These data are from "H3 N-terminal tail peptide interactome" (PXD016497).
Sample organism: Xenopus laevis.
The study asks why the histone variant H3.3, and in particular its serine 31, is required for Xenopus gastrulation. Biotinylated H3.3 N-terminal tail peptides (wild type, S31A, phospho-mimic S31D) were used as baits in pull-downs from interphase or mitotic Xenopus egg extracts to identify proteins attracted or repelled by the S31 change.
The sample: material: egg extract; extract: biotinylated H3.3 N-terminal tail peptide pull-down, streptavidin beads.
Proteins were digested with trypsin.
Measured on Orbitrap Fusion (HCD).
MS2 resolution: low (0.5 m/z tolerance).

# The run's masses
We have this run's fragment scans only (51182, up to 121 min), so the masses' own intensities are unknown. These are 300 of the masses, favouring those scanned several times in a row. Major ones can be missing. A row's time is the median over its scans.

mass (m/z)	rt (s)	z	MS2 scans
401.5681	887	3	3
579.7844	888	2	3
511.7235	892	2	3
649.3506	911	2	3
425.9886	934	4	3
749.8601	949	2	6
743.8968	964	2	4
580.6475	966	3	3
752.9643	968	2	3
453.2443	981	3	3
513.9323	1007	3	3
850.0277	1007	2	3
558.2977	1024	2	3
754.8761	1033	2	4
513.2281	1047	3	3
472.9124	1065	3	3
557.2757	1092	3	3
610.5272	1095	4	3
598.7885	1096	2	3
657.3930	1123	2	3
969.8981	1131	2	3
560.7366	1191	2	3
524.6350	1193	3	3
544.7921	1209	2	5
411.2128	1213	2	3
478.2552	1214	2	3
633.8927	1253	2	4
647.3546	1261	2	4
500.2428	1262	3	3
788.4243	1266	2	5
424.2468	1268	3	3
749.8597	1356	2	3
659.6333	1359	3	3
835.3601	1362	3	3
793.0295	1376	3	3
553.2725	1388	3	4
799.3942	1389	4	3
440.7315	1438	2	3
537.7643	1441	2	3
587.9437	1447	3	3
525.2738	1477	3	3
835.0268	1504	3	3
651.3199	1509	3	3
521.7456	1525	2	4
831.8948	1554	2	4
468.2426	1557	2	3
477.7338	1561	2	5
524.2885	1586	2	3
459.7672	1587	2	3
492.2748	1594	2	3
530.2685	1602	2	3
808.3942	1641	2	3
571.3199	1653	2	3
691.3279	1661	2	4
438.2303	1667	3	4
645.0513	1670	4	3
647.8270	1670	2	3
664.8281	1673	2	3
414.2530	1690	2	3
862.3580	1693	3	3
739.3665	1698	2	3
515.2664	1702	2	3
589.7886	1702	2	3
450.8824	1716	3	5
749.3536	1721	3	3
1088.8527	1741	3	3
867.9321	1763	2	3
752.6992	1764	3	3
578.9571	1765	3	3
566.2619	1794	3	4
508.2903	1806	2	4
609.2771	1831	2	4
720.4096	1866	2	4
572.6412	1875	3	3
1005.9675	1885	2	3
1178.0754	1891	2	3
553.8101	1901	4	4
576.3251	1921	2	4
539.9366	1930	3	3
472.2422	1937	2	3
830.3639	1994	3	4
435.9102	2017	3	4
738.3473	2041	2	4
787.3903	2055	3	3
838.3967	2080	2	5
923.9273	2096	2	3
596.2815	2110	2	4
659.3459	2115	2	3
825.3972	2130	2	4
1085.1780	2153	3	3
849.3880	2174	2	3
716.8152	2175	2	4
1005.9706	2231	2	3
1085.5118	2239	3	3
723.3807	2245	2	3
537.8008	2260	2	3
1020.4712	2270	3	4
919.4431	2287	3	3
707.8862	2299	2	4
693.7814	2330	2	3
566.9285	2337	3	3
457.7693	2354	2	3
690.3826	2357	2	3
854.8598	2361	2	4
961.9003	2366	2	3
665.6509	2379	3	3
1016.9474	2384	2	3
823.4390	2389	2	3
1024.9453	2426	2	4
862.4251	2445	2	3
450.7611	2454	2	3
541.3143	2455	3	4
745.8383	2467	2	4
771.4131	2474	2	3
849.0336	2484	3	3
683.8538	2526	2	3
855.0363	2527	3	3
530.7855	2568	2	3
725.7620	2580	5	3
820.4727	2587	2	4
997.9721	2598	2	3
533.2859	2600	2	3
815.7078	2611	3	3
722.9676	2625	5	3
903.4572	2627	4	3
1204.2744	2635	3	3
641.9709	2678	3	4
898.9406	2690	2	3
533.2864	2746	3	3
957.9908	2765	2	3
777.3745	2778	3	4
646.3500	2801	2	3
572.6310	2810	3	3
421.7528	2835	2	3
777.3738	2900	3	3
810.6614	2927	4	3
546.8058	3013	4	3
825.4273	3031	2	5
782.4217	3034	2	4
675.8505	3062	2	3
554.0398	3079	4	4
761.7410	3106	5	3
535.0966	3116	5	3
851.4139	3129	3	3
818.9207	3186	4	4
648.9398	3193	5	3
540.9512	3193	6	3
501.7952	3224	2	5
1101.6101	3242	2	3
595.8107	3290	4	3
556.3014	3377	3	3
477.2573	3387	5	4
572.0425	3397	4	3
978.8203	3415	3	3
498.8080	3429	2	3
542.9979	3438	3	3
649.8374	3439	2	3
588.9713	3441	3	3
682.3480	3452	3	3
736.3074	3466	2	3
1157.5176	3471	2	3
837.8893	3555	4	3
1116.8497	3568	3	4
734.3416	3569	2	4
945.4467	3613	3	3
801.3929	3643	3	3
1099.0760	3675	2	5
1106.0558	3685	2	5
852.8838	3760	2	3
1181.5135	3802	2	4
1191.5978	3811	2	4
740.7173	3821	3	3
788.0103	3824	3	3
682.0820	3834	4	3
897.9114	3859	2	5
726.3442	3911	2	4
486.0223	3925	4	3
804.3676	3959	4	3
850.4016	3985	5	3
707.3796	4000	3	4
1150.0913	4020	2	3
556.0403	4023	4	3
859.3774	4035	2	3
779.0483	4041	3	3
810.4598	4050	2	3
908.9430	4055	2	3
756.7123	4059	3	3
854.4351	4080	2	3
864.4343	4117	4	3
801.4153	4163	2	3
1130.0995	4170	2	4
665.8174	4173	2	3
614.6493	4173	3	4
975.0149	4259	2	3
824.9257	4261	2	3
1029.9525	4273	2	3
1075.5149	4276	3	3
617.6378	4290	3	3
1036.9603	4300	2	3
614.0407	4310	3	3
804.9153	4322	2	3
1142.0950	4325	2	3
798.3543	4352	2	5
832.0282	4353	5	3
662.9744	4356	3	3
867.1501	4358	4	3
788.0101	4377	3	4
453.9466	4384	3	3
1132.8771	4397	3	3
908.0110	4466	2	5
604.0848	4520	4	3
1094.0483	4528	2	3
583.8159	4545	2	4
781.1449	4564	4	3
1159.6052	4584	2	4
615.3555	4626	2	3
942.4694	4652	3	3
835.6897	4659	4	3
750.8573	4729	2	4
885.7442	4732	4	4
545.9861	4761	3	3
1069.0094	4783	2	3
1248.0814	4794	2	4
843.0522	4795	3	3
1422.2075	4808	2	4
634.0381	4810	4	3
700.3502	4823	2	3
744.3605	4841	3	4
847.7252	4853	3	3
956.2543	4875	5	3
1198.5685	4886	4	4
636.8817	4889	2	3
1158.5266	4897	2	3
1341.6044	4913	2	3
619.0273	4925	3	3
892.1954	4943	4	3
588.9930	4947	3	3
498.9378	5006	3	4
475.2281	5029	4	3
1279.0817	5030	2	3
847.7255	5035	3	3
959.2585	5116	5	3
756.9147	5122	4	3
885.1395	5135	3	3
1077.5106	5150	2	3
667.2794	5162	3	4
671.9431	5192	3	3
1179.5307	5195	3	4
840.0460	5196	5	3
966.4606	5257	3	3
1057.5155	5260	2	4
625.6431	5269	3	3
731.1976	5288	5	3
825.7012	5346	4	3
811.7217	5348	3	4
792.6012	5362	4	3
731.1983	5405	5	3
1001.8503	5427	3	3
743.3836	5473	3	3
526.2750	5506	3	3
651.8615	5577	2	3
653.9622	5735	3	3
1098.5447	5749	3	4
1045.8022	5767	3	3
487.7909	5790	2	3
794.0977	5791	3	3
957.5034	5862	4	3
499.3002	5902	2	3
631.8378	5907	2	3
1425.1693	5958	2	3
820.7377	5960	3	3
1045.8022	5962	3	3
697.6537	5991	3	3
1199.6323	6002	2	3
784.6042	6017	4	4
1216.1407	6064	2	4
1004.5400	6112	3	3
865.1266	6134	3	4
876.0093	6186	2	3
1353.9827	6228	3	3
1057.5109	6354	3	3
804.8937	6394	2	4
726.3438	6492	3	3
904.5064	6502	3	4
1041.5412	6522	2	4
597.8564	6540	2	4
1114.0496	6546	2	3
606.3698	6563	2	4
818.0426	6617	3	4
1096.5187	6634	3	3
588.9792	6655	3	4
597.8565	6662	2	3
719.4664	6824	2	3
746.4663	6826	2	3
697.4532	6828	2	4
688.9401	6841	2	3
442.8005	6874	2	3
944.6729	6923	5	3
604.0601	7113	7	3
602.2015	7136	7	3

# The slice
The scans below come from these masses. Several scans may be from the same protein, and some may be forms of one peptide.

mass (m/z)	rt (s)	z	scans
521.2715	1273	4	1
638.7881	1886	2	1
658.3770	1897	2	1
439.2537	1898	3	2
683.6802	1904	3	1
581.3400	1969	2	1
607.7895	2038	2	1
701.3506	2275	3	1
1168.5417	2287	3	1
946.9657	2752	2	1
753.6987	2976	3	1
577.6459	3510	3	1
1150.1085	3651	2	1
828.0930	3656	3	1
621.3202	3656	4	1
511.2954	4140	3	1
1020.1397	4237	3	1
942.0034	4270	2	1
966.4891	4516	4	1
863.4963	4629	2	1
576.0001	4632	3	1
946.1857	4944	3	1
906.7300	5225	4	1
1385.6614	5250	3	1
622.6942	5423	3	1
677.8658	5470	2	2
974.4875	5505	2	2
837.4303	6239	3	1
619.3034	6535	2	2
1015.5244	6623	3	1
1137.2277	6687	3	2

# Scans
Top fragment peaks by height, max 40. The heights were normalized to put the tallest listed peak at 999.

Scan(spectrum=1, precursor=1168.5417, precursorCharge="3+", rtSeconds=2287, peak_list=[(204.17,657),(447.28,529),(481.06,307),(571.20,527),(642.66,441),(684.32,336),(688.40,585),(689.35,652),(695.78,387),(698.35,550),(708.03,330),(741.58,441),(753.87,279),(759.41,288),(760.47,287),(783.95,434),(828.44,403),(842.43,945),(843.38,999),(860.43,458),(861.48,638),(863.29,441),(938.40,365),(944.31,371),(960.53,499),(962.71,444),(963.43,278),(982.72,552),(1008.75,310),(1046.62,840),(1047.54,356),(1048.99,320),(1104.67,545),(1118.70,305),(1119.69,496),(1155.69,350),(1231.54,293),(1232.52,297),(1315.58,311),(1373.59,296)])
Candidate: EGGGRNLGTPSEQESTAAAEDGSANASVTAIQDQGK, probability 90%
Source protein: BAT2 N-terminal domain-containing protein (XELAEV_18025442mg, A0A974HLV1)
Ions assigned: [(204.17, "y2+"), (447.28, "y4+"), (571.20, "b6+"), (684.32, "b7+"), (688.40, "y6+"), (759.41, "y7+"), (842.43, "b9+"), (860.43, "y8+"), (963.43, "b20-NH3++ or b20-H2O++"), (1046.62, "y10+"), (1047.54, "y10+ iso1"), (1155.69, "b12+"), (1231.54, "y12+")]

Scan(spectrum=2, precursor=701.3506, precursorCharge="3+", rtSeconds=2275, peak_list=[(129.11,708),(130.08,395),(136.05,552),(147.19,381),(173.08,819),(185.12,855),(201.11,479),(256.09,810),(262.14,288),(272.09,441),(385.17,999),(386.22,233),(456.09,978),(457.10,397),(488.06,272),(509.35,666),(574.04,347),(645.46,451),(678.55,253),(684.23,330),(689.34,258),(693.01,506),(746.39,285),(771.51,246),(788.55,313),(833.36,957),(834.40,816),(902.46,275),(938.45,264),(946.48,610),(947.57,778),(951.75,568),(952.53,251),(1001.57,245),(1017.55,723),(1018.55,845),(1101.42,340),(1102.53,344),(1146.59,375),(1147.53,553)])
Candidate: TVSSRYDEYVNVKDLADK, probability 99%
Source protein: Programmed cell death 6-interacting protein (pdcd6ip, Q9W6C5)
Ions assigned: [(129.11, "y1-H2O+"), (136.05, "imm(Y)"), (147.19, "y1+"), (173.08, "a2+"), (201.11, "b2+"), (262.14, "y2+"), (689.34, "y6+"), (771.51, "b13++ or y7-NH3+"), (788.55, "y7+"), (902.46, "y8+"), (938.45, "b8+"), (951.75, "y16++"), (1001.57, "y9+"), (1101.42, "b9+")]

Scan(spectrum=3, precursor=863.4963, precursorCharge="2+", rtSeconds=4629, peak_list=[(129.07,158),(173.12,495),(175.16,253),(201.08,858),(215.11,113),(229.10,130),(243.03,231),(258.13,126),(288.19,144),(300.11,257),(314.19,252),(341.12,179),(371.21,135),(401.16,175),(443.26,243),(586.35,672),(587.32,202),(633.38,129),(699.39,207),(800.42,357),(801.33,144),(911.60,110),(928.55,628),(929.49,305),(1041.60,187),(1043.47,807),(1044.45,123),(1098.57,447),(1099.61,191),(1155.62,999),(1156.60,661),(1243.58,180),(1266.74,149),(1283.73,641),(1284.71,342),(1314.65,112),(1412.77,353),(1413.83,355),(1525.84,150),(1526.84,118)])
Candidate: TVIEQGGIQTIGQLIR, probability 99%
Source protein: Programmed cell death 6-interacting protein (pdcd6ip, Q9W6C5)
Ions assigned: [(173.12, "a2+"), (175.16, "y1+"), (201.08, "b2+"), (288.19, "y2+"), (314.19, "b3+"), (401.16, "y3+"), (443.26, "b4+"), (586.35, "y5+"), (587.32, "y5+ iso1"), (633.38, "y12-H2O++"), (699.39, "y6+"), (800.42, "y7+"), (801.33, "y7+ iso1"), (911.60, "y8-NH3+"), (928.55, "y8+"), (929.49, "y8+ iso1"), (1041.60, "y9+"), (1098.57, "y10+"), (1099.61, "y10+ iso1"), (1155.62, "y11+"), (1156.60, "y11+ iso1"), (1266.74, "y12-NH3+"), (1283.73, "y12+"), (1284.71, "y12+ iso1"), (1412.77, "y13+"), (1413.83, "y13+ iso1"), (1525.84, "y14+"), (1526.84, "y14+ iso1")]

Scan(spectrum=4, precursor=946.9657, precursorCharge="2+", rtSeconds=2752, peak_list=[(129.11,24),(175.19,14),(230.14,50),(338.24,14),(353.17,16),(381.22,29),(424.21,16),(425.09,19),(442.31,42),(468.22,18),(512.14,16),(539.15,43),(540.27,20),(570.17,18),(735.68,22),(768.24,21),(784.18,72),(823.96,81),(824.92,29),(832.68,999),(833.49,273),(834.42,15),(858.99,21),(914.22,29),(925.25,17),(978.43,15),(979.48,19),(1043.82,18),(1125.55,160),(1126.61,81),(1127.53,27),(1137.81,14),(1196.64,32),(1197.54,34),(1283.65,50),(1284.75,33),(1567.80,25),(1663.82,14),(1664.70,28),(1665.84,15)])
Candidate: TQPPWSAPNTNEQPGLR, probability 99%
Source protein: Cysteine--tRNA ligase, cytoplasmic (cars1, Q7ZWR2)
Ions assigned: [(175.19, "y1+"), (230.14, "b2+"), (442.31, "y4+"), (735.68, "y13++"), (768.24, "b7+"), (784.18, "y14++"), (832.68, "y15++"), (979.48, "b9+"), (1125.55, "y10+"), (1126.61, "y10+ iso1"), (1196.64, "y11+"), (1283.65, "y12+"), (1284.75, "y12+ iso1")]

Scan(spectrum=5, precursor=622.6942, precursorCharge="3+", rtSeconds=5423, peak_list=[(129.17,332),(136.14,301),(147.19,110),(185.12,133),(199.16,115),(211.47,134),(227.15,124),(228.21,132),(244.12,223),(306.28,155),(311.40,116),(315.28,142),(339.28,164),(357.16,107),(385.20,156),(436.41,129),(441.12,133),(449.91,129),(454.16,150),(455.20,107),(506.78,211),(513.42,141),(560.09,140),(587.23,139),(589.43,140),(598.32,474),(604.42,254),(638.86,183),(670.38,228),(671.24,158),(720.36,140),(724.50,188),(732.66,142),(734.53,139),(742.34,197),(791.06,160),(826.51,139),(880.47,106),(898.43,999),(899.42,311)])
Candidate: IQTAVSAALLPLQDALNK, probability 90%
Source protein: Cysteine--tRNA ligase, cytoplasmic (cars1, Q7ZWR2)
Ions assigned: [(129.17, "y1-H2O+"), (147.19, "y1+"), (244.12, "y2-NH3+"), (315.28, "a3+"), (357.16, "y3-NH3+"), (449.91, "y8++"), (506.78, "y9++"), (513.42, "b5+"), (560.09, "y5+"), (598.32, "y11++"), (670.38, "y6-H2O+"), (742.34, "b8+"), (880.47, "y8-H2O+"), (898.43, "y8+"), (899.42, "y8+ iso1")]

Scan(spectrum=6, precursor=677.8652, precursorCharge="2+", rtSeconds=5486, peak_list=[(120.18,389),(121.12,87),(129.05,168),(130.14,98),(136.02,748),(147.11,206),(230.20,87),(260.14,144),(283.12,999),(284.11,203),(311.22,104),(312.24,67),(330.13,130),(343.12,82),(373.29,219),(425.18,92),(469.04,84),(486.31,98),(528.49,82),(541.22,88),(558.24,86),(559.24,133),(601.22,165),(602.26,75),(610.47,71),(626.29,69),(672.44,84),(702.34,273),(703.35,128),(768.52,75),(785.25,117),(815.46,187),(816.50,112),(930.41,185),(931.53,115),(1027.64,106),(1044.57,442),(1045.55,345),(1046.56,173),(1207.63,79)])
Candidate: FYNDLTDILLK, probability 99%
Source protein: Programmed cell death 6-interacting protein (pdcd6ip, Q9W6C5)
Ions assigned: [(129.05, "y1-H2O+"), (136.02, "imm(Y)"), (147.11, "y1+"), (260.14, "y2+"), (283.12, "a2+"), (311.22, "b2+"), (373.29, "y3+"), (425.18, "b3+"), (486.31, "y4+"), (601.22, "y5+"), (602.26, "y5+ iso1"), (702.34, "y6+"), (703.35, "y6+ iso1"), (815.46, "y7+"), (816.50, "y7+ iso1"), (930.41, "y8+"), (931.53, "y8+ iso1"), (1044.57, "y9+"), (1045.55, "y9+ iso1"), (1207.63, "y10+")]

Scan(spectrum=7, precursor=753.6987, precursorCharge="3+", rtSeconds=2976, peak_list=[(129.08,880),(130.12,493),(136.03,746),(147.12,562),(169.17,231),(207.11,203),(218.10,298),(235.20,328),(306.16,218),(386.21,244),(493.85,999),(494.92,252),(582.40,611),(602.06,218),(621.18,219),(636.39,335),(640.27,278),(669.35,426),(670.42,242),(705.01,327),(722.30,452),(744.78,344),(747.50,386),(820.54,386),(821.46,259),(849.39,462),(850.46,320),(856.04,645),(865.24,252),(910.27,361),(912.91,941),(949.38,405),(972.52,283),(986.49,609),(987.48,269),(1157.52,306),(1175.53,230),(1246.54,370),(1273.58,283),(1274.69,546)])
Candidate: VFDRNDYYTVHGGDALFAAK, probability 99%
Source protein: DNA mismatch repair protein (msh2.L, A0A1L8G6D6)
Ions assigned: [(129.08, "y1-H2O+"), (136.03, "imm(Y)"), (147.12, "y1+"), (218.10, "y2+"), (493.85, "y10++"), (820.54, "b14++"), (849.39, "y9+"), (850.46, "y9+ iso1"), (856.04, "b15++"), (910.27, "b7+"), (912.91, "b16++"), (949.38, "y17++"), (986.49, "y10+"), (987.48, "y10+ iso1"), (1273.58, "b10+")]

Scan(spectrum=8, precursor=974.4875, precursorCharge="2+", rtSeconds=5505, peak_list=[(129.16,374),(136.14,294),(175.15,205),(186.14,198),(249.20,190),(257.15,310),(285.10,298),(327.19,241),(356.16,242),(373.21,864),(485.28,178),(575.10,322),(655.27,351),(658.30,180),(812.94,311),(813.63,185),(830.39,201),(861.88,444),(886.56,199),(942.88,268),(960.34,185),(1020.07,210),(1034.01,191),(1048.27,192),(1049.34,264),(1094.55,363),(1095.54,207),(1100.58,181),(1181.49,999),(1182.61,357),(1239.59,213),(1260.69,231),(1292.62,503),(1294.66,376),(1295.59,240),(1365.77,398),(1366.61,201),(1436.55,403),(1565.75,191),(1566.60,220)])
Candidate: no peptide assigned

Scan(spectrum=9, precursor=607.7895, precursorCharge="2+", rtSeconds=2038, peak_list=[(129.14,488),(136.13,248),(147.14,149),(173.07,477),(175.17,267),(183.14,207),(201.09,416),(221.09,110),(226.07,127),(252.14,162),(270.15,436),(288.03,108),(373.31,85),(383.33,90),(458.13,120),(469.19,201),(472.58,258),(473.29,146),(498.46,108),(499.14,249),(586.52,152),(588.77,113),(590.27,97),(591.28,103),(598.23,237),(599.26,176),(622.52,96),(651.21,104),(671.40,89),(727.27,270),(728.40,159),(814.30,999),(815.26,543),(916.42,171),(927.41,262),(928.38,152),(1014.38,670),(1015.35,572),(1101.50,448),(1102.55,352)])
Candidate: LSSLSEEYMR, probability 99%
Source protein: DNA mismatch repair protein (msh2.L, A0A1L8G6D6)
Ions assigned: [(136.13, "imm(Y)"), (173.07, "a2+"), (175.17, "y1+"), (183.14, "b2-H2O+"), (201.09, "b2+"), (270.15, "b3-H2O+"), (288.03, "b3+"), (373.31, "a4+"), (383.33, "b4-H2O+"), (469.19, "y3+"), (598.23, "y4+"), (727.27, "y5+"), (728.40, "y5+ iso1"), (814.30, "y6+"), (815.26, "y6+ iso1"), (927.41, "y7+"), (928.38, "y7+ iso1"), (1014.38, "y8+"), (1101.50, "y9+"), (1102.55, "y9+ iso1")]

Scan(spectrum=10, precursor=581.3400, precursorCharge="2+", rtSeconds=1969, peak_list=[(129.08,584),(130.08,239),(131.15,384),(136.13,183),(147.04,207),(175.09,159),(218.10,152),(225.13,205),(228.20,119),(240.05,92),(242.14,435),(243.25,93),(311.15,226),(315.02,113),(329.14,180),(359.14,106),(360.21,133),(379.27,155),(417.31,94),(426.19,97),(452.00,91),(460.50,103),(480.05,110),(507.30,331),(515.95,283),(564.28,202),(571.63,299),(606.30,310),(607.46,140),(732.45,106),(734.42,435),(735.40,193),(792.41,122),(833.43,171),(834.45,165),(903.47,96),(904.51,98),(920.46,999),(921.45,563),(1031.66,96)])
Candidate: not identified

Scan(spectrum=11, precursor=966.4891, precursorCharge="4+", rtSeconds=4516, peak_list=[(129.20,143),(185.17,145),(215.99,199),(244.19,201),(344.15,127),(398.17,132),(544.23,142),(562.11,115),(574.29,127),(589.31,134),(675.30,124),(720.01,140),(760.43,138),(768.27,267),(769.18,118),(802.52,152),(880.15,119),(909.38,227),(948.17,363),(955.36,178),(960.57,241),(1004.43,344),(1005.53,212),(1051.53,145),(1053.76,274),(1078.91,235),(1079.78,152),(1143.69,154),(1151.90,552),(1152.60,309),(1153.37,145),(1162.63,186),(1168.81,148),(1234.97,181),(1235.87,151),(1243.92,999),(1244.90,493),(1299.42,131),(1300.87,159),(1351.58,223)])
Candidate: SQQAFLQNNMSQPSPVVLSGAALHNFSAVQHQDLAK, probability 90%
Source protein: BAT2 N-terminal domain-containing protein (XELAEV_18025442mg, A0A974HLV1)
Ions assigned: [(129.20, "y1-H2O+"), (215.99, "b2+"), (344.15, "b3+"), (398.17, "b4-NH3+"), (544.23, "b5-H2O+"), (562.11, "b5+"), (574.29, "y5+"), (675.30, "b6+"), (768.27, "y22+++"), (1004.43, "y19++"), (1053.76, "y20++"), (1151.90, "y22++"), (1162.63, "b10+"), (1234.97, "y24-H2O++"), (1243.92, "y24++ or y11+"), (1351.58, "y26++")]

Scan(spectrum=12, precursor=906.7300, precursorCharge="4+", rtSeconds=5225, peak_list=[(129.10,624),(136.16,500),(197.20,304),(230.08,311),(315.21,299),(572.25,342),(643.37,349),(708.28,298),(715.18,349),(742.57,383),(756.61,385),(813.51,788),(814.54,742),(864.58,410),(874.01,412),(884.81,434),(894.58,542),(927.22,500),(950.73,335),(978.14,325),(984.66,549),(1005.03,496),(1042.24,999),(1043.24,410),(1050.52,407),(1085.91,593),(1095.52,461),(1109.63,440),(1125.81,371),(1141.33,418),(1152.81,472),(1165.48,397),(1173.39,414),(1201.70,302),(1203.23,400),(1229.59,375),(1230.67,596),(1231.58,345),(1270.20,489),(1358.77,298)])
Candidate: MVEDAERDGILKPGDTIIEPTSGNTGIGLALAAAVK picked at isotope +1, probability 40%
Source protein: Cystathionine beta-synthase (cbs.L, Q7ZXW6), if the peptide is right
Ions assigned: [(129.10, "y1-H2O+"), (572.25, "y6+"), (643.37, "y7+"), (756.61, "y8+"), (813.51, "y9+"), (864.58, "b16++"), (1042.24, "b19++"), (1050.52, "y32+++"), (1141.33, "b21++"), (1229.59, "b11+"), (1270.20, "b24++")]

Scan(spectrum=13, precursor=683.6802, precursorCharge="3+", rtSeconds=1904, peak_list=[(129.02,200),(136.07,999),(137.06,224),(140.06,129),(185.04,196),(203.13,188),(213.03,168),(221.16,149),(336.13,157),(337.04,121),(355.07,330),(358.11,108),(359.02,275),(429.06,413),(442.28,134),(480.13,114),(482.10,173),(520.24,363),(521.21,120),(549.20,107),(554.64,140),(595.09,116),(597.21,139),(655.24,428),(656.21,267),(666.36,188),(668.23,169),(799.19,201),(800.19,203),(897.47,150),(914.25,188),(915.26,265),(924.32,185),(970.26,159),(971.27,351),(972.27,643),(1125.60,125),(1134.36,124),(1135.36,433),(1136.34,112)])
Compared with scan 4, the neutral mass is about 156.10 Da heavier. Shared peaks include scan 4's y4+ and y10+. Moved by the same mass: that scan's b7+ to 924.32 (b8+ here), b9+ to 1135.36 (b10+ here).
Candidate: RTQPPWSAPNTNEQPGLR, probability 60%
Source protein: Cysteine--tRNA ligase, cytoplasmic (cars1, Q7ZWR2), if the peptide is right
Ions assigned: [(129.02, "a1+"), (358.11, "a3+"), (442.28, "y4+"), (914.25, "y8+"), (924.32, "b8+"), (1125.60, "y10+"), (1135.36, "b10+"), (1136.34, "b10+ iso1")]

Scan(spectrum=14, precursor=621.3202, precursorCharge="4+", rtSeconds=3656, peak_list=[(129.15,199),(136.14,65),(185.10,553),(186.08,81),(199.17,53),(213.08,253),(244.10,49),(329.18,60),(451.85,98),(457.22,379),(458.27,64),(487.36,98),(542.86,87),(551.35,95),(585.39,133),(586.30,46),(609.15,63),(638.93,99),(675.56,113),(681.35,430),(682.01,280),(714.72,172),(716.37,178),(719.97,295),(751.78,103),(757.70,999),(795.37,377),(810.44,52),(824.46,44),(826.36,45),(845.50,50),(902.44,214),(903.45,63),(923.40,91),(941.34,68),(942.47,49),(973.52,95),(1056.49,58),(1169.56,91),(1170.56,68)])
Candidate: VLIDVREYFMDQAGEMKPGRK, probability 99%
Source protein: Activated RNA polymerase II transcriptional coactivator p15 (sub1.S, A0A1L8HRX1)
Ions assigned: [(129.15, "y1-H2O+"), (136.14, "imm(Y)"), (185.10, "a2+"), (213.08, "b2+"), (451.85, "y8++"), (457.22, "y4+"), (458.27, "y4+ iso1"), (487.36, "y9++"), (551.35, "y10++"), (585.39, "y5+"), (586.30, "y5+ iso1"), (681.35, "y17+++"), (716.37, "y6+"), (719.97, "y18+++"), (757.70, "y19+++"), (795.37, "y20+++"), (810.44, "b14-H2O++"), (845.50, "y7+"), (902.44, "y8+"), (903.45, "y8+ iso1"), (973.52, "y9+")]

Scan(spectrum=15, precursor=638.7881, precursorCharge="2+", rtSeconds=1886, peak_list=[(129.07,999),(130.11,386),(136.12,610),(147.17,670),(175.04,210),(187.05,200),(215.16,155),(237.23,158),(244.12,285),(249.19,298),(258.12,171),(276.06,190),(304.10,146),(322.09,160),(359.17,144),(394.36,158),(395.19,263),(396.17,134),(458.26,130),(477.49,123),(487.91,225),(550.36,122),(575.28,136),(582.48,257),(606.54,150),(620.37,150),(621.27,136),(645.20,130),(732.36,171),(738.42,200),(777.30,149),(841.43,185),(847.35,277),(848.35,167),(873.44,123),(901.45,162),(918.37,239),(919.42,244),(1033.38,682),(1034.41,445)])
Candidate: SGVDADSSYFTK, probability 99%
Source protein: dehydrogenase/reductase (SDR family) member 7 L homeolog isoform X1 (dhrs7.L, A0A1L8FA95)
Ions assigned: [(129.07, "y1-H2O+"), (136.12, "imm(Y)"), (147.17, "y1+"), (244.12, "b3+"), (359.17, "b4+"), (395.19, "y3+"), (645.20, "y5+"), (732.36, "y6+"), (847.35, "y7+"), (848.35, "y7+ iso1"), (918.37, "y8+"), (1033.38, "y9+"), (1034.41, "y9+ iso1")]

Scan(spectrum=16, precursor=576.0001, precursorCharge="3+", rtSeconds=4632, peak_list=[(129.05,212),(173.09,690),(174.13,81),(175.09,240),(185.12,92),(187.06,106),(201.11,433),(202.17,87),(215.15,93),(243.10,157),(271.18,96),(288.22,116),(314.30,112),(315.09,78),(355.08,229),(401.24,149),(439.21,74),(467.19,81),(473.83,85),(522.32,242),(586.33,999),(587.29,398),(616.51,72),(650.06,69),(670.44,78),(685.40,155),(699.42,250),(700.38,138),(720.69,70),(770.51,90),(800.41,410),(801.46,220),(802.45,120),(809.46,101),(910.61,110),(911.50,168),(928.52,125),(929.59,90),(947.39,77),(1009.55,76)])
Same neutral mass as scan 3, at another charge and at about the same time. Shared peaks include that scan's b3+, y1+, y2+, y3+, y5+, y6+, y7+ and y8+.
Candidate: TVIEQGGIQTIGQLIR, probability 99%
Source protein: Programmed cell death 6-interacting protein (pdcd6ip, Q9W6C5)
Ions assigned: [(173.09, "a2+"), (175.09, "y1+"), (201.11, "b2+"), (271.18, "y2-NH3+"), (288.22, "y2+"), (314.30, "b3+"), (401.24, "y3+"), (586.33, "y5+"), (587.29, "y5+ iso1"), (685.40, "b7+"), (699.42, "y6+"), (700.38, "y6+ iso1"), (800.41, "y7+"), (801.46, "y7+ iso1"), (911.50, "y8-NH3+"), (928.52, "y8+"), (929.59, "y8+ iso1"), (1009.55, "b10-H2O+")]

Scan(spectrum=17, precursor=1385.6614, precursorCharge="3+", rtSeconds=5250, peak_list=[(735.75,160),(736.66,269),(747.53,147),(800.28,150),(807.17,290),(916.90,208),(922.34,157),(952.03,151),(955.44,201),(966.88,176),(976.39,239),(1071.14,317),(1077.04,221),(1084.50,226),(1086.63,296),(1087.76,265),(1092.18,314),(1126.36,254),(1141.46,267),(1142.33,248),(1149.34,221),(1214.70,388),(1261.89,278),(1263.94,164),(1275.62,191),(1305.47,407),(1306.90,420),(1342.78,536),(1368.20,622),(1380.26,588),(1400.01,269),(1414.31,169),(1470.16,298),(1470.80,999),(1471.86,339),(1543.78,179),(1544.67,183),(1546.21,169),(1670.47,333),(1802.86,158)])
Candidate: NHEEEMKDLRNVSTGDVNVEMNAAPGVDLTQLLNNMR picked at isotope +1, probability 60%
Source protein: Keratin, type I cytoskeletal 10 (KRT10, P13645, Homo sapiens) (or a close relative), a common contaminant, if the peptide is right
Ions assigned: [(807.17, "y15++"), (1084.50, "b19++ or y9-H2O+"), (1126.36, "b9+"), (1149.34, "b20++"), (1214.70, "b21++"), (1306.90, "b23++"), (1342.78, "b24++"), (1470.80, "y13+"), (1471.86, "y13+ iso1")]

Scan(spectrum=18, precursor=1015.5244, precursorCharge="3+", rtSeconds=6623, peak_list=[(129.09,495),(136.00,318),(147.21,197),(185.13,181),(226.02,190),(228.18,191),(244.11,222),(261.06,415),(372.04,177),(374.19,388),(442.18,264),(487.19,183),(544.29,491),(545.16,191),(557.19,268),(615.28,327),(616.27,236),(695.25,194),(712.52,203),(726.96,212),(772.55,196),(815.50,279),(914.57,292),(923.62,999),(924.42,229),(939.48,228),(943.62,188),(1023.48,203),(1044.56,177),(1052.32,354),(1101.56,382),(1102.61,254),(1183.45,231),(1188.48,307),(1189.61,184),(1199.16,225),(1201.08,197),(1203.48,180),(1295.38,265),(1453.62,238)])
Candidate: LDNAAVGALNLFPGSAEDTSGTQSLAGLLNK, probability 99%
Source protein: DNA mismatch repair protein (msh2.L, A0A1L8G6D6)
Ions assigned: [(129.09, "y1-H2O+"), (147.21, "y1+"), (244.11, "y2-NH3+ or y4++"), (261.06, "y2+"), (374.19, "y3+"), (487.19, "y4+"), (544.29, "y5+"), (545.16, "y5+ iso1"), (615.28, "y6+"), (695.25, "b8-NH3+"), (815.50, "y8+"), (914.57, "y19-H2O++"), (923.62, "y19++"), (939.48, "b10+"), (943.62, "y9+"), (1044.56, "y10+"), (1052.32, "b11+"), (1101.56, "y11+"), (1102.61, "y11+ iso1"), (1188.48, "y12+"), (1189.61, "y12+ iso1")]

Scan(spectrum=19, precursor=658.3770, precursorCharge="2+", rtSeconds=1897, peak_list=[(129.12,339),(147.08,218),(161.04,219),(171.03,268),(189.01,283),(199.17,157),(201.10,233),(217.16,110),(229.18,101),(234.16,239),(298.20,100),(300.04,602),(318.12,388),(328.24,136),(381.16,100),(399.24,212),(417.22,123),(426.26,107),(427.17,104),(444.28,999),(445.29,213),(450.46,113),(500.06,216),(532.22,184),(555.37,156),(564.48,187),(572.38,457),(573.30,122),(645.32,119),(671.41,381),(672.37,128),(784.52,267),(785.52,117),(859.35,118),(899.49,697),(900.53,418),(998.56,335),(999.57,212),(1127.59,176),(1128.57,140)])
Candidate: TSEVDLVKPLSK, probability 99%
Source protein: Programmed cell death 6-interacting protein (pdcd6ip, Q9W6C5)
Ions assigned: [(129.12, "y1-H2O+"), (147.08, "y1+"), (161.04, "a2+"), (171.03, "b2-H2O+"), (189.01, "b2+"), (217.16, "y2-NH3+"), (234.16, "y2+"), (300.04, "b3-H2O+"), (318.12, "b3+"), (399.24, "b4-H2O+"), (417.22, "b4+"), (426.26, "y4-H2O+"), (444.28, "y4+"), (445.29, "y4+ iso1"), (450.46, "y8++"), (500.06, "y9++"), (532.22, "b5+"), (555.37, "y5-NH3+ or y10-H2O++"), (564.48, "y10++"), (572.38, "y5+"), (573.30, "y5+ iso1"), (645.32, "b6+"), (671.41, "y6+"), (672.37, "y6+ iso1"), (784.52, "y7+"), (785.52, "y7+ iso1"), (899.49, "y8+"), (900.53, "y8+ iso1"), (998.56, "y9+"), (999.57, "y9+ iso1"), (1127.59, "y10+"), (1128.57, "y10+ iso1")]

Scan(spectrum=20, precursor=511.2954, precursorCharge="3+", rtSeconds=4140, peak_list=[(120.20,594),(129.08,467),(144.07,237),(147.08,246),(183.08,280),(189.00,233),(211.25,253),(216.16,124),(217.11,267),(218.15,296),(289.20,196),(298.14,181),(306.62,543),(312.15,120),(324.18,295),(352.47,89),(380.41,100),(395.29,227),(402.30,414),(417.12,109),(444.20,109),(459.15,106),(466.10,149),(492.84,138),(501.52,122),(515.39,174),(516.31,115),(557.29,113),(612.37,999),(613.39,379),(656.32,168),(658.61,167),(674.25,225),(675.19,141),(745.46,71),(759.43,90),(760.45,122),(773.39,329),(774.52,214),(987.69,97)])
Candidate: DTLSKEVFPILAAK, probability 99%
Source protein: Programmed cell death 6-interacting protein (pdcd6ip, Q9W6C5)
Ions assigned: [(120.20, "imm(F)"), (129.08, "y1-H2O+"), (147.08, "y1+"), (189.00, "a2+"), (217.11, "b2+"), (218.15, "y2+"), (289.20, "y3+"), (306.62, "y6++"), (312.15, "b3-H2O+"), (380.41, "y7++"), (402.30, "y4+"), (417.12, "b4+"), (515.39, "y5+"), (557.29, "b10-NH3++ or b10-H2O++"), (612.37, "y6+"), (613.39, "y6+ iso1"), (656.32, "b6-H2O+"), (658.61, "y12++"), (674.25, "b6+"), (745.46, "a7+"), (759.43, "y7+"), (773.39, "b7+"), (774.52, "b7+ iso1"), (987.69, "y9+")]

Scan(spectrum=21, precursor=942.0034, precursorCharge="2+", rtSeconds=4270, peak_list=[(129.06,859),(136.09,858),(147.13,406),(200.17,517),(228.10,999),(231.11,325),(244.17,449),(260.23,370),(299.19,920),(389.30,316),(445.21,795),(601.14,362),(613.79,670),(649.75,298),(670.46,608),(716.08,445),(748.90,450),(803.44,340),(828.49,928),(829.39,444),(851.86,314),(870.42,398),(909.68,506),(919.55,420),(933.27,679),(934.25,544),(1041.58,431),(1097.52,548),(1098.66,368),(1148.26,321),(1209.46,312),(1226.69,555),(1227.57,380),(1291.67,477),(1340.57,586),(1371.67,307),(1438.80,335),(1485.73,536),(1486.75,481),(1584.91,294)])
Candidate: NLAVGHDNYIELVANLK, probability 99%
Source protein: Programmed cell death 6-interacting protein (pdcd6ip, Q9W6C5)
Ions assigned: [(129.06, "y1-H2O+"), (136.09, "imm(Y)"), (147.13, "y1+"), (200.17, "a2+"), (228.10, "b2+"), (260.23, "y2+"), (299.19, "b3+"), (445.21, "y4+"), (613.79, "b11++"), (670.46, "b12++"), (828.49, "y15++"), (933.27, "prec-H2O++"), (1097.52, "b10+"), (1098.66, "b10+ iso1"), (1226.69, "b11+"), (1227.57, "b11+ iso1"), (1291.67, "y11+"), (1438.80, "b13+"), (1485.73, "y13+"), (1486.75, "y13+ iso1"), (1584.91, "y14+")]

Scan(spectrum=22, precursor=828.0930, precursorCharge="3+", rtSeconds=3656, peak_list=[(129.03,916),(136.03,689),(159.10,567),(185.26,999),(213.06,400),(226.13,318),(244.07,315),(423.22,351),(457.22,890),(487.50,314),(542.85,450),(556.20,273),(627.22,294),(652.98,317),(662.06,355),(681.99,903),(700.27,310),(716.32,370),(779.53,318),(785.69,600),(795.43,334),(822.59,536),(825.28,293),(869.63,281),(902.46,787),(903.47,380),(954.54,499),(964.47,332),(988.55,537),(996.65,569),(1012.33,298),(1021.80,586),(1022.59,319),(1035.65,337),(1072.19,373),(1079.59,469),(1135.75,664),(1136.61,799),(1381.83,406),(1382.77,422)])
Same neutral mass as scan 14, in a different charge state and at about the same time. Shared peaks include that scan's b2+, y4+, y6+, y8+, y9++ and y20+++.
Candidate: VLIDVREYFMDQAGEMKPGRK, probability 99%
Source protein: Activated RNA polymerase II transcriptional coactivator p15 (sub1.S, A0A1L8HRX1)
Ions assigned: [(129.03, "y1-H2O+"), (136.03, "imm(Y)"), (185.26, "a2+"), (213.06, "b2+"), (423.22, "y7++ or b4-H2O+"), (457.22, "y4+"), (487.50, "y9++"), (716.32, "y6+"), (779.53, "b20+++"), (795.43, "y20+++"), (825.28, "b7+"), (902.46, "y8+"), (903.47, "y8+ iso1"), (988.55, "b8+"), (1012.33, "y17-H2O++"), (1021.80, "y17++"), (1135.75, "y19++ or b9+"), (1381.83, "b11+"), (1382.77, "b11+ iso1")]

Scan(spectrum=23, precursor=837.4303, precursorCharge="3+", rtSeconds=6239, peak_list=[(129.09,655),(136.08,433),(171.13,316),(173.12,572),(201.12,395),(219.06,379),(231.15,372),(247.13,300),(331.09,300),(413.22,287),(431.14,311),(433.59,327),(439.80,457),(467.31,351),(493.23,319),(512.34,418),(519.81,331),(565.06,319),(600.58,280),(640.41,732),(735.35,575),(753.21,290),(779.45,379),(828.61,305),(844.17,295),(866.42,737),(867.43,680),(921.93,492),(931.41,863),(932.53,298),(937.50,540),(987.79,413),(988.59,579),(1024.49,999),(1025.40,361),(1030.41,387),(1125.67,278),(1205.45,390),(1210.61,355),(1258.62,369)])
Candidate: TVTEVPAAISSMLSVSAPEFGTTSK, probability 90%
Source protein: BAT2 N-terminal domain-containing protein (XELAEV_18025442mg, A0A974HLV1)
Ions assigned: [(129.09, "y1-H2O+"), (173.12, "a2+"), (201.12, "b2+"), (247.13, "y5++"), (413.22, "b4-H2O+"), (431.14, "b4+"), (493.23, "y5+"), (640.41, "y6+"), (866.42, "y8+"), (937.50, "y9+"), (1024.49, "y10+"), (1025.40, "y10+ iso1"), (1205.45, "y24++"), (1210.61, "y12+")]

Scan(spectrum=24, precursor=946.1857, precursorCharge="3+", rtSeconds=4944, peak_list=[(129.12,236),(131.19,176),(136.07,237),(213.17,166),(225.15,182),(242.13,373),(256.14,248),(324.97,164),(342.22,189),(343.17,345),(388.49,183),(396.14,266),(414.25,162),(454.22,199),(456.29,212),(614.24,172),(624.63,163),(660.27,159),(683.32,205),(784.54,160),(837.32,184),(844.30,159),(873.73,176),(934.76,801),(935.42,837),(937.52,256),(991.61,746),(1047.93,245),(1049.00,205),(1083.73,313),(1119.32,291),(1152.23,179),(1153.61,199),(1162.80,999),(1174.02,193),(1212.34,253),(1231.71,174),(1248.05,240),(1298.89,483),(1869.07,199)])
Relative to scan 5, the neutral mass is about 970.47 Da heavier. Shifted by that mass, divided by the ion's charge: scan 5's y8+ to 1869.07 (y17+ here), y8++ to 935.42 (y17++ here), y9++ to 991.61 (y18++ here), y11++ to 1083.73 (y20++ here).
Candidate: IQTAVSAALLPLQDALNKNTGAEELQK, probability 90%
Source protein: Cysteine--tRNA ligase, cytoplasmic (cars1, Q7ZWR2)
Ions assigned: [(129.12, "y1-H2O+"), (225.15, "b2-NH3+"), (242.13, "b2+"), (343.17, "b3+"), (388.49, "y3+"), (396.14, "b4-H2O+"), (414.25, "b4+"), (837.32, "b9-H2O+"), (935.42, "y17++"), (991.61, "y18++"), (1047.93, "y19++"), (1083.73, "y20++"), (1119.32, "y21++"), (1153.61, "y22-H2O++"), (1162.80, "y22++"), (1212.34, "y23++"), (1231.71, "y11+"), (1248.05, "y24++"), (1869.07, "y17+")]

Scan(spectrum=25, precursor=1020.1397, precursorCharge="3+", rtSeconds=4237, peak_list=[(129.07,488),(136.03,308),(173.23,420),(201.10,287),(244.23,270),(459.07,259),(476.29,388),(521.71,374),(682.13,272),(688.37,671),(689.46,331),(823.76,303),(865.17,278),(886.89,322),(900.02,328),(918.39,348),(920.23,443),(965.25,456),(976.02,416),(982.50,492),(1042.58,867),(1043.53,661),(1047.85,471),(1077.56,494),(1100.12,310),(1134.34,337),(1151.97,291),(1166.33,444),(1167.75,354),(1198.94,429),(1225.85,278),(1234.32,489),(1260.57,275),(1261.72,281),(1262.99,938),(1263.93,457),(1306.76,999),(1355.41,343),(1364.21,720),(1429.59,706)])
Candidate: LSMDSGAEN(+0.98)GFLHFYQSMPEKPDTTVR, probability 40%; else LSMDSGAENGFLHFYQ(+0.98)SMPEKPDTTVR, probability 10%
Source protein: DNA mismatch repair protein (msh2.L, A0A1L8G6D6), if the peptide is right
Ions assigned under the best match: [(136.03, "imm(Y)"), (173.23, "a2+"), (201.10, "b2+"), (459.07, "y4-NH3+"), (476.29, "y4+"), (688.37, "y6+"), (689.46, "y6+ iso1"), (823.76, "y21+++ or b22+++"), (900.02, "b16++"), (918.39, "y15++"), (982.50, "y26+++"), (1042.58, "y9+"), (1043.53, "y9+ iso1"), (1134.34, "y19++"), (1198.94, "y20++"), (1225.85, "y21-H2O++ or b22-H2O++"), (1234.32, "b22++ or y21++"), (1260.57, "y11+"), (1262.99, "y22++"), (1306.76, "y23++"), (1364.21, "y24++"), (1429.59, "y25++")]

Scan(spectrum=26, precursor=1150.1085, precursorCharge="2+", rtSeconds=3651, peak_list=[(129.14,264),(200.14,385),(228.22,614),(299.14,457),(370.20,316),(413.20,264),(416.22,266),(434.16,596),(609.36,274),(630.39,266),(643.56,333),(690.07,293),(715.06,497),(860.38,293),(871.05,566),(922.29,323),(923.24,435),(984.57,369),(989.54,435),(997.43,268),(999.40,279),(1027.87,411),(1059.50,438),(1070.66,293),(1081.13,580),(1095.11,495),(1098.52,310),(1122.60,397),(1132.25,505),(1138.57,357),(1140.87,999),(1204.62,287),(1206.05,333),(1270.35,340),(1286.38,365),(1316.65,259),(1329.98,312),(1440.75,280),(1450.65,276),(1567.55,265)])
Candidate: NLAVGHDNYIELVANLKEGTK picked at isotope +1, probability 90%
Source protein: Programmed cell death 6-interacting protein (pdcd6ip, Q9W6C5)
Ions assigned: [(129.14, "y1-H2O+"), (200.14, "a2+"), (228.22, "b2+"), (299.14, "b3+"), (416.22, "y4-H2O+"), (434.16, "y4+"), (860.38, "y8+"), (984.57, "b9+"), (997.43, "b18++"), (1140.87, "prec-H2O++")]

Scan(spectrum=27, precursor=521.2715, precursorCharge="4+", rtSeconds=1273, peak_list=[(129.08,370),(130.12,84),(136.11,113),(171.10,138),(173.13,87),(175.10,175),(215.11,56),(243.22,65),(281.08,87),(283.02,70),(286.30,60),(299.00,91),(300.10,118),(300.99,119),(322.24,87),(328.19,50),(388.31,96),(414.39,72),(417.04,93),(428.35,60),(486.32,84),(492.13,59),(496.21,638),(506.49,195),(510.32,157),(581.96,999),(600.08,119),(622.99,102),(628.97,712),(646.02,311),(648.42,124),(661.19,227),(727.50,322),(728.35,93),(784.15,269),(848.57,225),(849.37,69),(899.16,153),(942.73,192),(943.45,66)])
Candidate: TPSTELYKPLRSEGSNFR, probability 99%
Source protein: Programmed cell death 6-interacting protein (pdcd6ip, Q9W6C5)
Ions assigned: [(136.11, "imm(Y)"), (171.10, "a2+"), (175.10, "y1+"), (286.30, "b3+"), (322.24, "y2+"), (388.31, "y10+++"), (581.96, "y10++"), (628.97, "y16+++"), (646.02, "y11++"), (661.19, "y17+++"), (727.50, "y12++"), (784.15, "y13++"), (848.57, "y14++"), (899.16, "y15++"), (942.73, "y16++")]

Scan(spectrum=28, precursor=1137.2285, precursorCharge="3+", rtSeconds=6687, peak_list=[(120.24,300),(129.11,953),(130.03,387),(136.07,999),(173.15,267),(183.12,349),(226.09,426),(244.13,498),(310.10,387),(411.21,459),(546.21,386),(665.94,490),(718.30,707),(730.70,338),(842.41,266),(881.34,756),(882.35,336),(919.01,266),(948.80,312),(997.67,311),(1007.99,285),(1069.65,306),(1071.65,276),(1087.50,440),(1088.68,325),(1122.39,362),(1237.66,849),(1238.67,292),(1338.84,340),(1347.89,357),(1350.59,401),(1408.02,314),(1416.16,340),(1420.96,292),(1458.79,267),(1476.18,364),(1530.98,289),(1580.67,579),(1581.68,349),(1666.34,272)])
Candidate: FLTALAQDGAVNEEAISVTELDQIYGSYTYK, probability 90%
Source protein: Programmed cell death 6-interacting protein (pdcd6ip, Q9W6C5)
Ions assigned: [(129.11, "y1-H2O+"), (136.07, "imm(Y)"), (310.10, "y2+"), (411.21, "y3+"), (546.21, "b5+"), (665.94, "b13++"), (718.30, "y6+"), (842.41, "b8-H2O+"), (881.34, "y7+"), (882.35, "y7+ iso1"), (1087.50, "b11+"), (1088.68, "b11+ iso1"), (1122.39, "y9+"), (1237.66, "y10+"), (1238.67, "y10+ iso1"), (1350.59, "y11+"), (1580.67, "y13+"), (1581.68, "y13+ iso1")]

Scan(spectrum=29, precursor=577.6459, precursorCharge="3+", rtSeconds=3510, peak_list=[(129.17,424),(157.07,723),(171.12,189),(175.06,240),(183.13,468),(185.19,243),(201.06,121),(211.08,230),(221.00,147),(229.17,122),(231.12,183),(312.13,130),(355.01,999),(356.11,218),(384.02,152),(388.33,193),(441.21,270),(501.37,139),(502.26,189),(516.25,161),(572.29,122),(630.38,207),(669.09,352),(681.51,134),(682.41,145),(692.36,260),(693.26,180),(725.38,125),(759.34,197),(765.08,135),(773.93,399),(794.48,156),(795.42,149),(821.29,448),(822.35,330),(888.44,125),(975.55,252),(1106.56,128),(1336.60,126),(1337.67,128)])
Candidate: ALPLTEMSEEEIKIK, probability 99%
Source protein: DNA mismatch repair protein (msh2.L, A0A1L8G6D6)
Ions assigned: [(129.17, "y1-H2O+"), (157.07, "a2+"), (185.19, "b2+"), (388.33, "y3+"), (501.37, "y4+"), (516.25, "y13+++"), (630.38, "y5+"), (669.09, "y11++"), (725.38, "y12++"), (759.34, "y6+"), (765.08, "y13-H2O++"), (773.93, "y13++"), (888.44, "y7+"), (975.55, "y8+"), (1106.56, "y9+"), (1336.60, "y11+"), (1337.67, "y11+ iso1")]

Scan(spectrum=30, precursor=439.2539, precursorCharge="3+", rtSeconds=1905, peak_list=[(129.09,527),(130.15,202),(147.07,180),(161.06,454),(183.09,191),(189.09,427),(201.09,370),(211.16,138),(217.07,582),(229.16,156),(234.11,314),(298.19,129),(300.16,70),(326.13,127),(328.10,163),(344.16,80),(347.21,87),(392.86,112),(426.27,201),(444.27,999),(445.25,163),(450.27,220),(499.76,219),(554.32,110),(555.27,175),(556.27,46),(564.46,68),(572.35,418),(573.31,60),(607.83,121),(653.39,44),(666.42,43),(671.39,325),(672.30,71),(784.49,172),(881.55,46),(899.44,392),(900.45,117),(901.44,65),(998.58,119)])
The same neutral mass as scan 19, at another charge and at about the same time. Shared peaks include scan 19's y5+, y6+, y7+, y8+, y8++, y9+, y9++ and y10++.
Candidate: TSEVDLVKPLSK, probability 99%
Source protein: Programmed cell death 6-interacting protein (pdcd6ip, Q9W6C5)
Ions assigned: [(129.09, "y1-H2O+"), (147.07, "y1+"), (161.06, "a2+"), (189.09, "b2+"), (217.07, "y2-NH3+"), (234.11, "y2+"), (300.16, "b3-H2O+"), (347.21, "y3+"), (392.86, "y7++"), (426.27, "y4-H2O+"), (444.27, "y4+"), (445.25, "y4+ iso1"), (450.27, "y8++"), (499.76, "y9++"), (554.32, "y5-H2O+"), (555.27, "y5-NH3+ or y10-H2O++"), (564.46, "y10++"), (572.35, "y5+"), (573.31, "y5+ iso1"), (607.83, "y11++"), (653.39, "y6-H2O+"), (671.39, "y6+"), (672.30, "y6+ iso1"), (784.49, "y7+"), (881.55, "y8-H2O+"), (899.44, "y8+"), (900.45, "y8+ iso1"), (998.58, "y9+")]

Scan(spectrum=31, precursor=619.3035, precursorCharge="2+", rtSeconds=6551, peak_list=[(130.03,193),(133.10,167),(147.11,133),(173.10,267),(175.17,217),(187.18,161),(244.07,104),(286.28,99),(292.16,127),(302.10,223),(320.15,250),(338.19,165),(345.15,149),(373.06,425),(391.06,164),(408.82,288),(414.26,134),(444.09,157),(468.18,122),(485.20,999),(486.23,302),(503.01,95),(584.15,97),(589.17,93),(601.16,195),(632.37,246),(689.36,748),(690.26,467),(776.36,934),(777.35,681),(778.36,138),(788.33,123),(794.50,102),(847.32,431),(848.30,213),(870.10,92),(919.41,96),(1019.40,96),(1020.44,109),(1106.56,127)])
Candidate: unidentified

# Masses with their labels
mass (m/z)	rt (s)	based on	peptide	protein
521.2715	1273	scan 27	TPSTELYKPLRSEGSNFR	pdcd6ip
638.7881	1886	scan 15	SGVDADSSYFTK	dhrs7.L
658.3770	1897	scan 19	TSEVDLVKPLSK	pdcd6ip
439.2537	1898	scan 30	TSEVDLVKPLSK	pdcd6ip
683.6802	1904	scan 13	RTQPPWSAPNTNEQPGLR (uncertain)	cars1, if the peptide is right
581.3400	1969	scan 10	unassigned	-
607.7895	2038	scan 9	LSSLSEEYMR	msh2.L
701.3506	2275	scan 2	TVSSRYDEYVNVKDLADK	pdcd6ip
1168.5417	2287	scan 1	EGGGRNLGTPSEQESTAAAEDGSANASVTAIQDQGK	BAT2 N-terminal domain-containing protein (A0A974HLV1)
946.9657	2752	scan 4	TQPPWSAPNTNEQPGLR	cars1
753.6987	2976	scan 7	VFDRNDYYTVHGGDALFAAK	msh2.L
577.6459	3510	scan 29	ALPLTEMSEEEIKIK	msh2.L
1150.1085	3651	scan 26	NLAVGHDNYIELVANLKEGTK picked at isotope +1	pdcd6ip
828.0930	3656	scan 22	VLIDVREYFMDQAGEMKPGRK	sub1.S
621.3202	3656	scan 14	VLIDVREYFMDQAGEMKPGRK	sub1.S
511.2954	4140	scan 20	DTLSKEVFPILAAK	pdcd6ip
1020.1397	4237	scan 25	LSMDSGAEN(+0.98)GFLHFYQSMPEKPDTTVR (only a guess)	msh2.L, if the peptide is right
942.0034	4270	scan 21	NLAVGHDNYIELVANLK	pdcd6ip
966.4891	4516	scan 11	SQQAFLQNNMSQPSPVVLSGAALHNFSAVQHQDLAK	BAT2 N-terminal domain-containing protein (A0A974HLV1)
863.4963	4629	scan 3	TVIEQGGIQTIGQLIR	pdcd6ip
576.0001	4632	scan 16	TVIEQGGIQTIGQLIR	pdcd6ip
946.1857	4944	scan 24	IQTAVSAALLPLQDALNKNTGAEELQK	cars1
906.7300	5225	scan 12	MVEDAERDGILKPGDTIIEPTSGNTGIGLALAAAVK picked at isotope +1 (only a guess)	cbs.L, if the peptide is right
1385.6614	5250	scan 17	NHEEEMKDLRNVSTGDVNVEMNAAPGVDLTQLLNNMR picked at isotope +1 (uncertain)	KRT10 of Homo sapiens (or a close relative), a contaminant, if the peptide is right
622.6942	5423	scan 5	IQTAVSAALLPLQDALNK	cars1
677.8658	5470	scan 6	FYNDLTDILLK	pdcd6ip
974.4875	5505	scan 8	unassigned	-
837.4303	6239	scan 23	TVTEVPAAISSMLSVSAPEFGTTSK	BAT2 N-terminal domain-containing protein (A0A974HLV1)
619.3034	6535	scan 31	unassigned	-
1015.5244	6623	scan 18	LDNAAVGALNLFPGSAEDTSGTQSLAGLLNK	msh2.L
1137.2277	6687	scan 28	FLTALAQDGAVNEEAISVTELDQIYGSYTYK	pdcd6ip

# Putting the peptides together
- Scans 1, 11 and 23: 3 peptides of BAT2 N-terminal domain-containing protein (XELAEV_18025442mg, A0A974HLV1). These scans cover residues 182-217, 2030-2054 and 2353-2388 of its 2788 residues.
- Scans 2, 3, 6, 16, 19, 20, 21, 26, 27, 28 and 30: 9 peptides of Programmed cell death 6-interacting protein (pdcd6ip, Q9W6C5). These scans cover residues 12-23, 234-247, 285-302, 422-437, 478-495, 583-613 and 654-685 of its 867 residues.
- Scans 4, 5 and 24: 3 peptides of Cysteine--tRNA ligase, cytoplasmic (cars1, Q7ZWR2). These scans cover residues 13-29 and 154-180 of its 747 residues. Scan 13 may belong here too.
- Scans 7, 9, 18 and 29: 4 peptides of DNA mismatch repair protein (msh2.L, A0A1L8G6D6). These scans cover residues 36-55, 301-331, 555-564 and 891-905 of its 932 residues. Scan 25 may belong here too.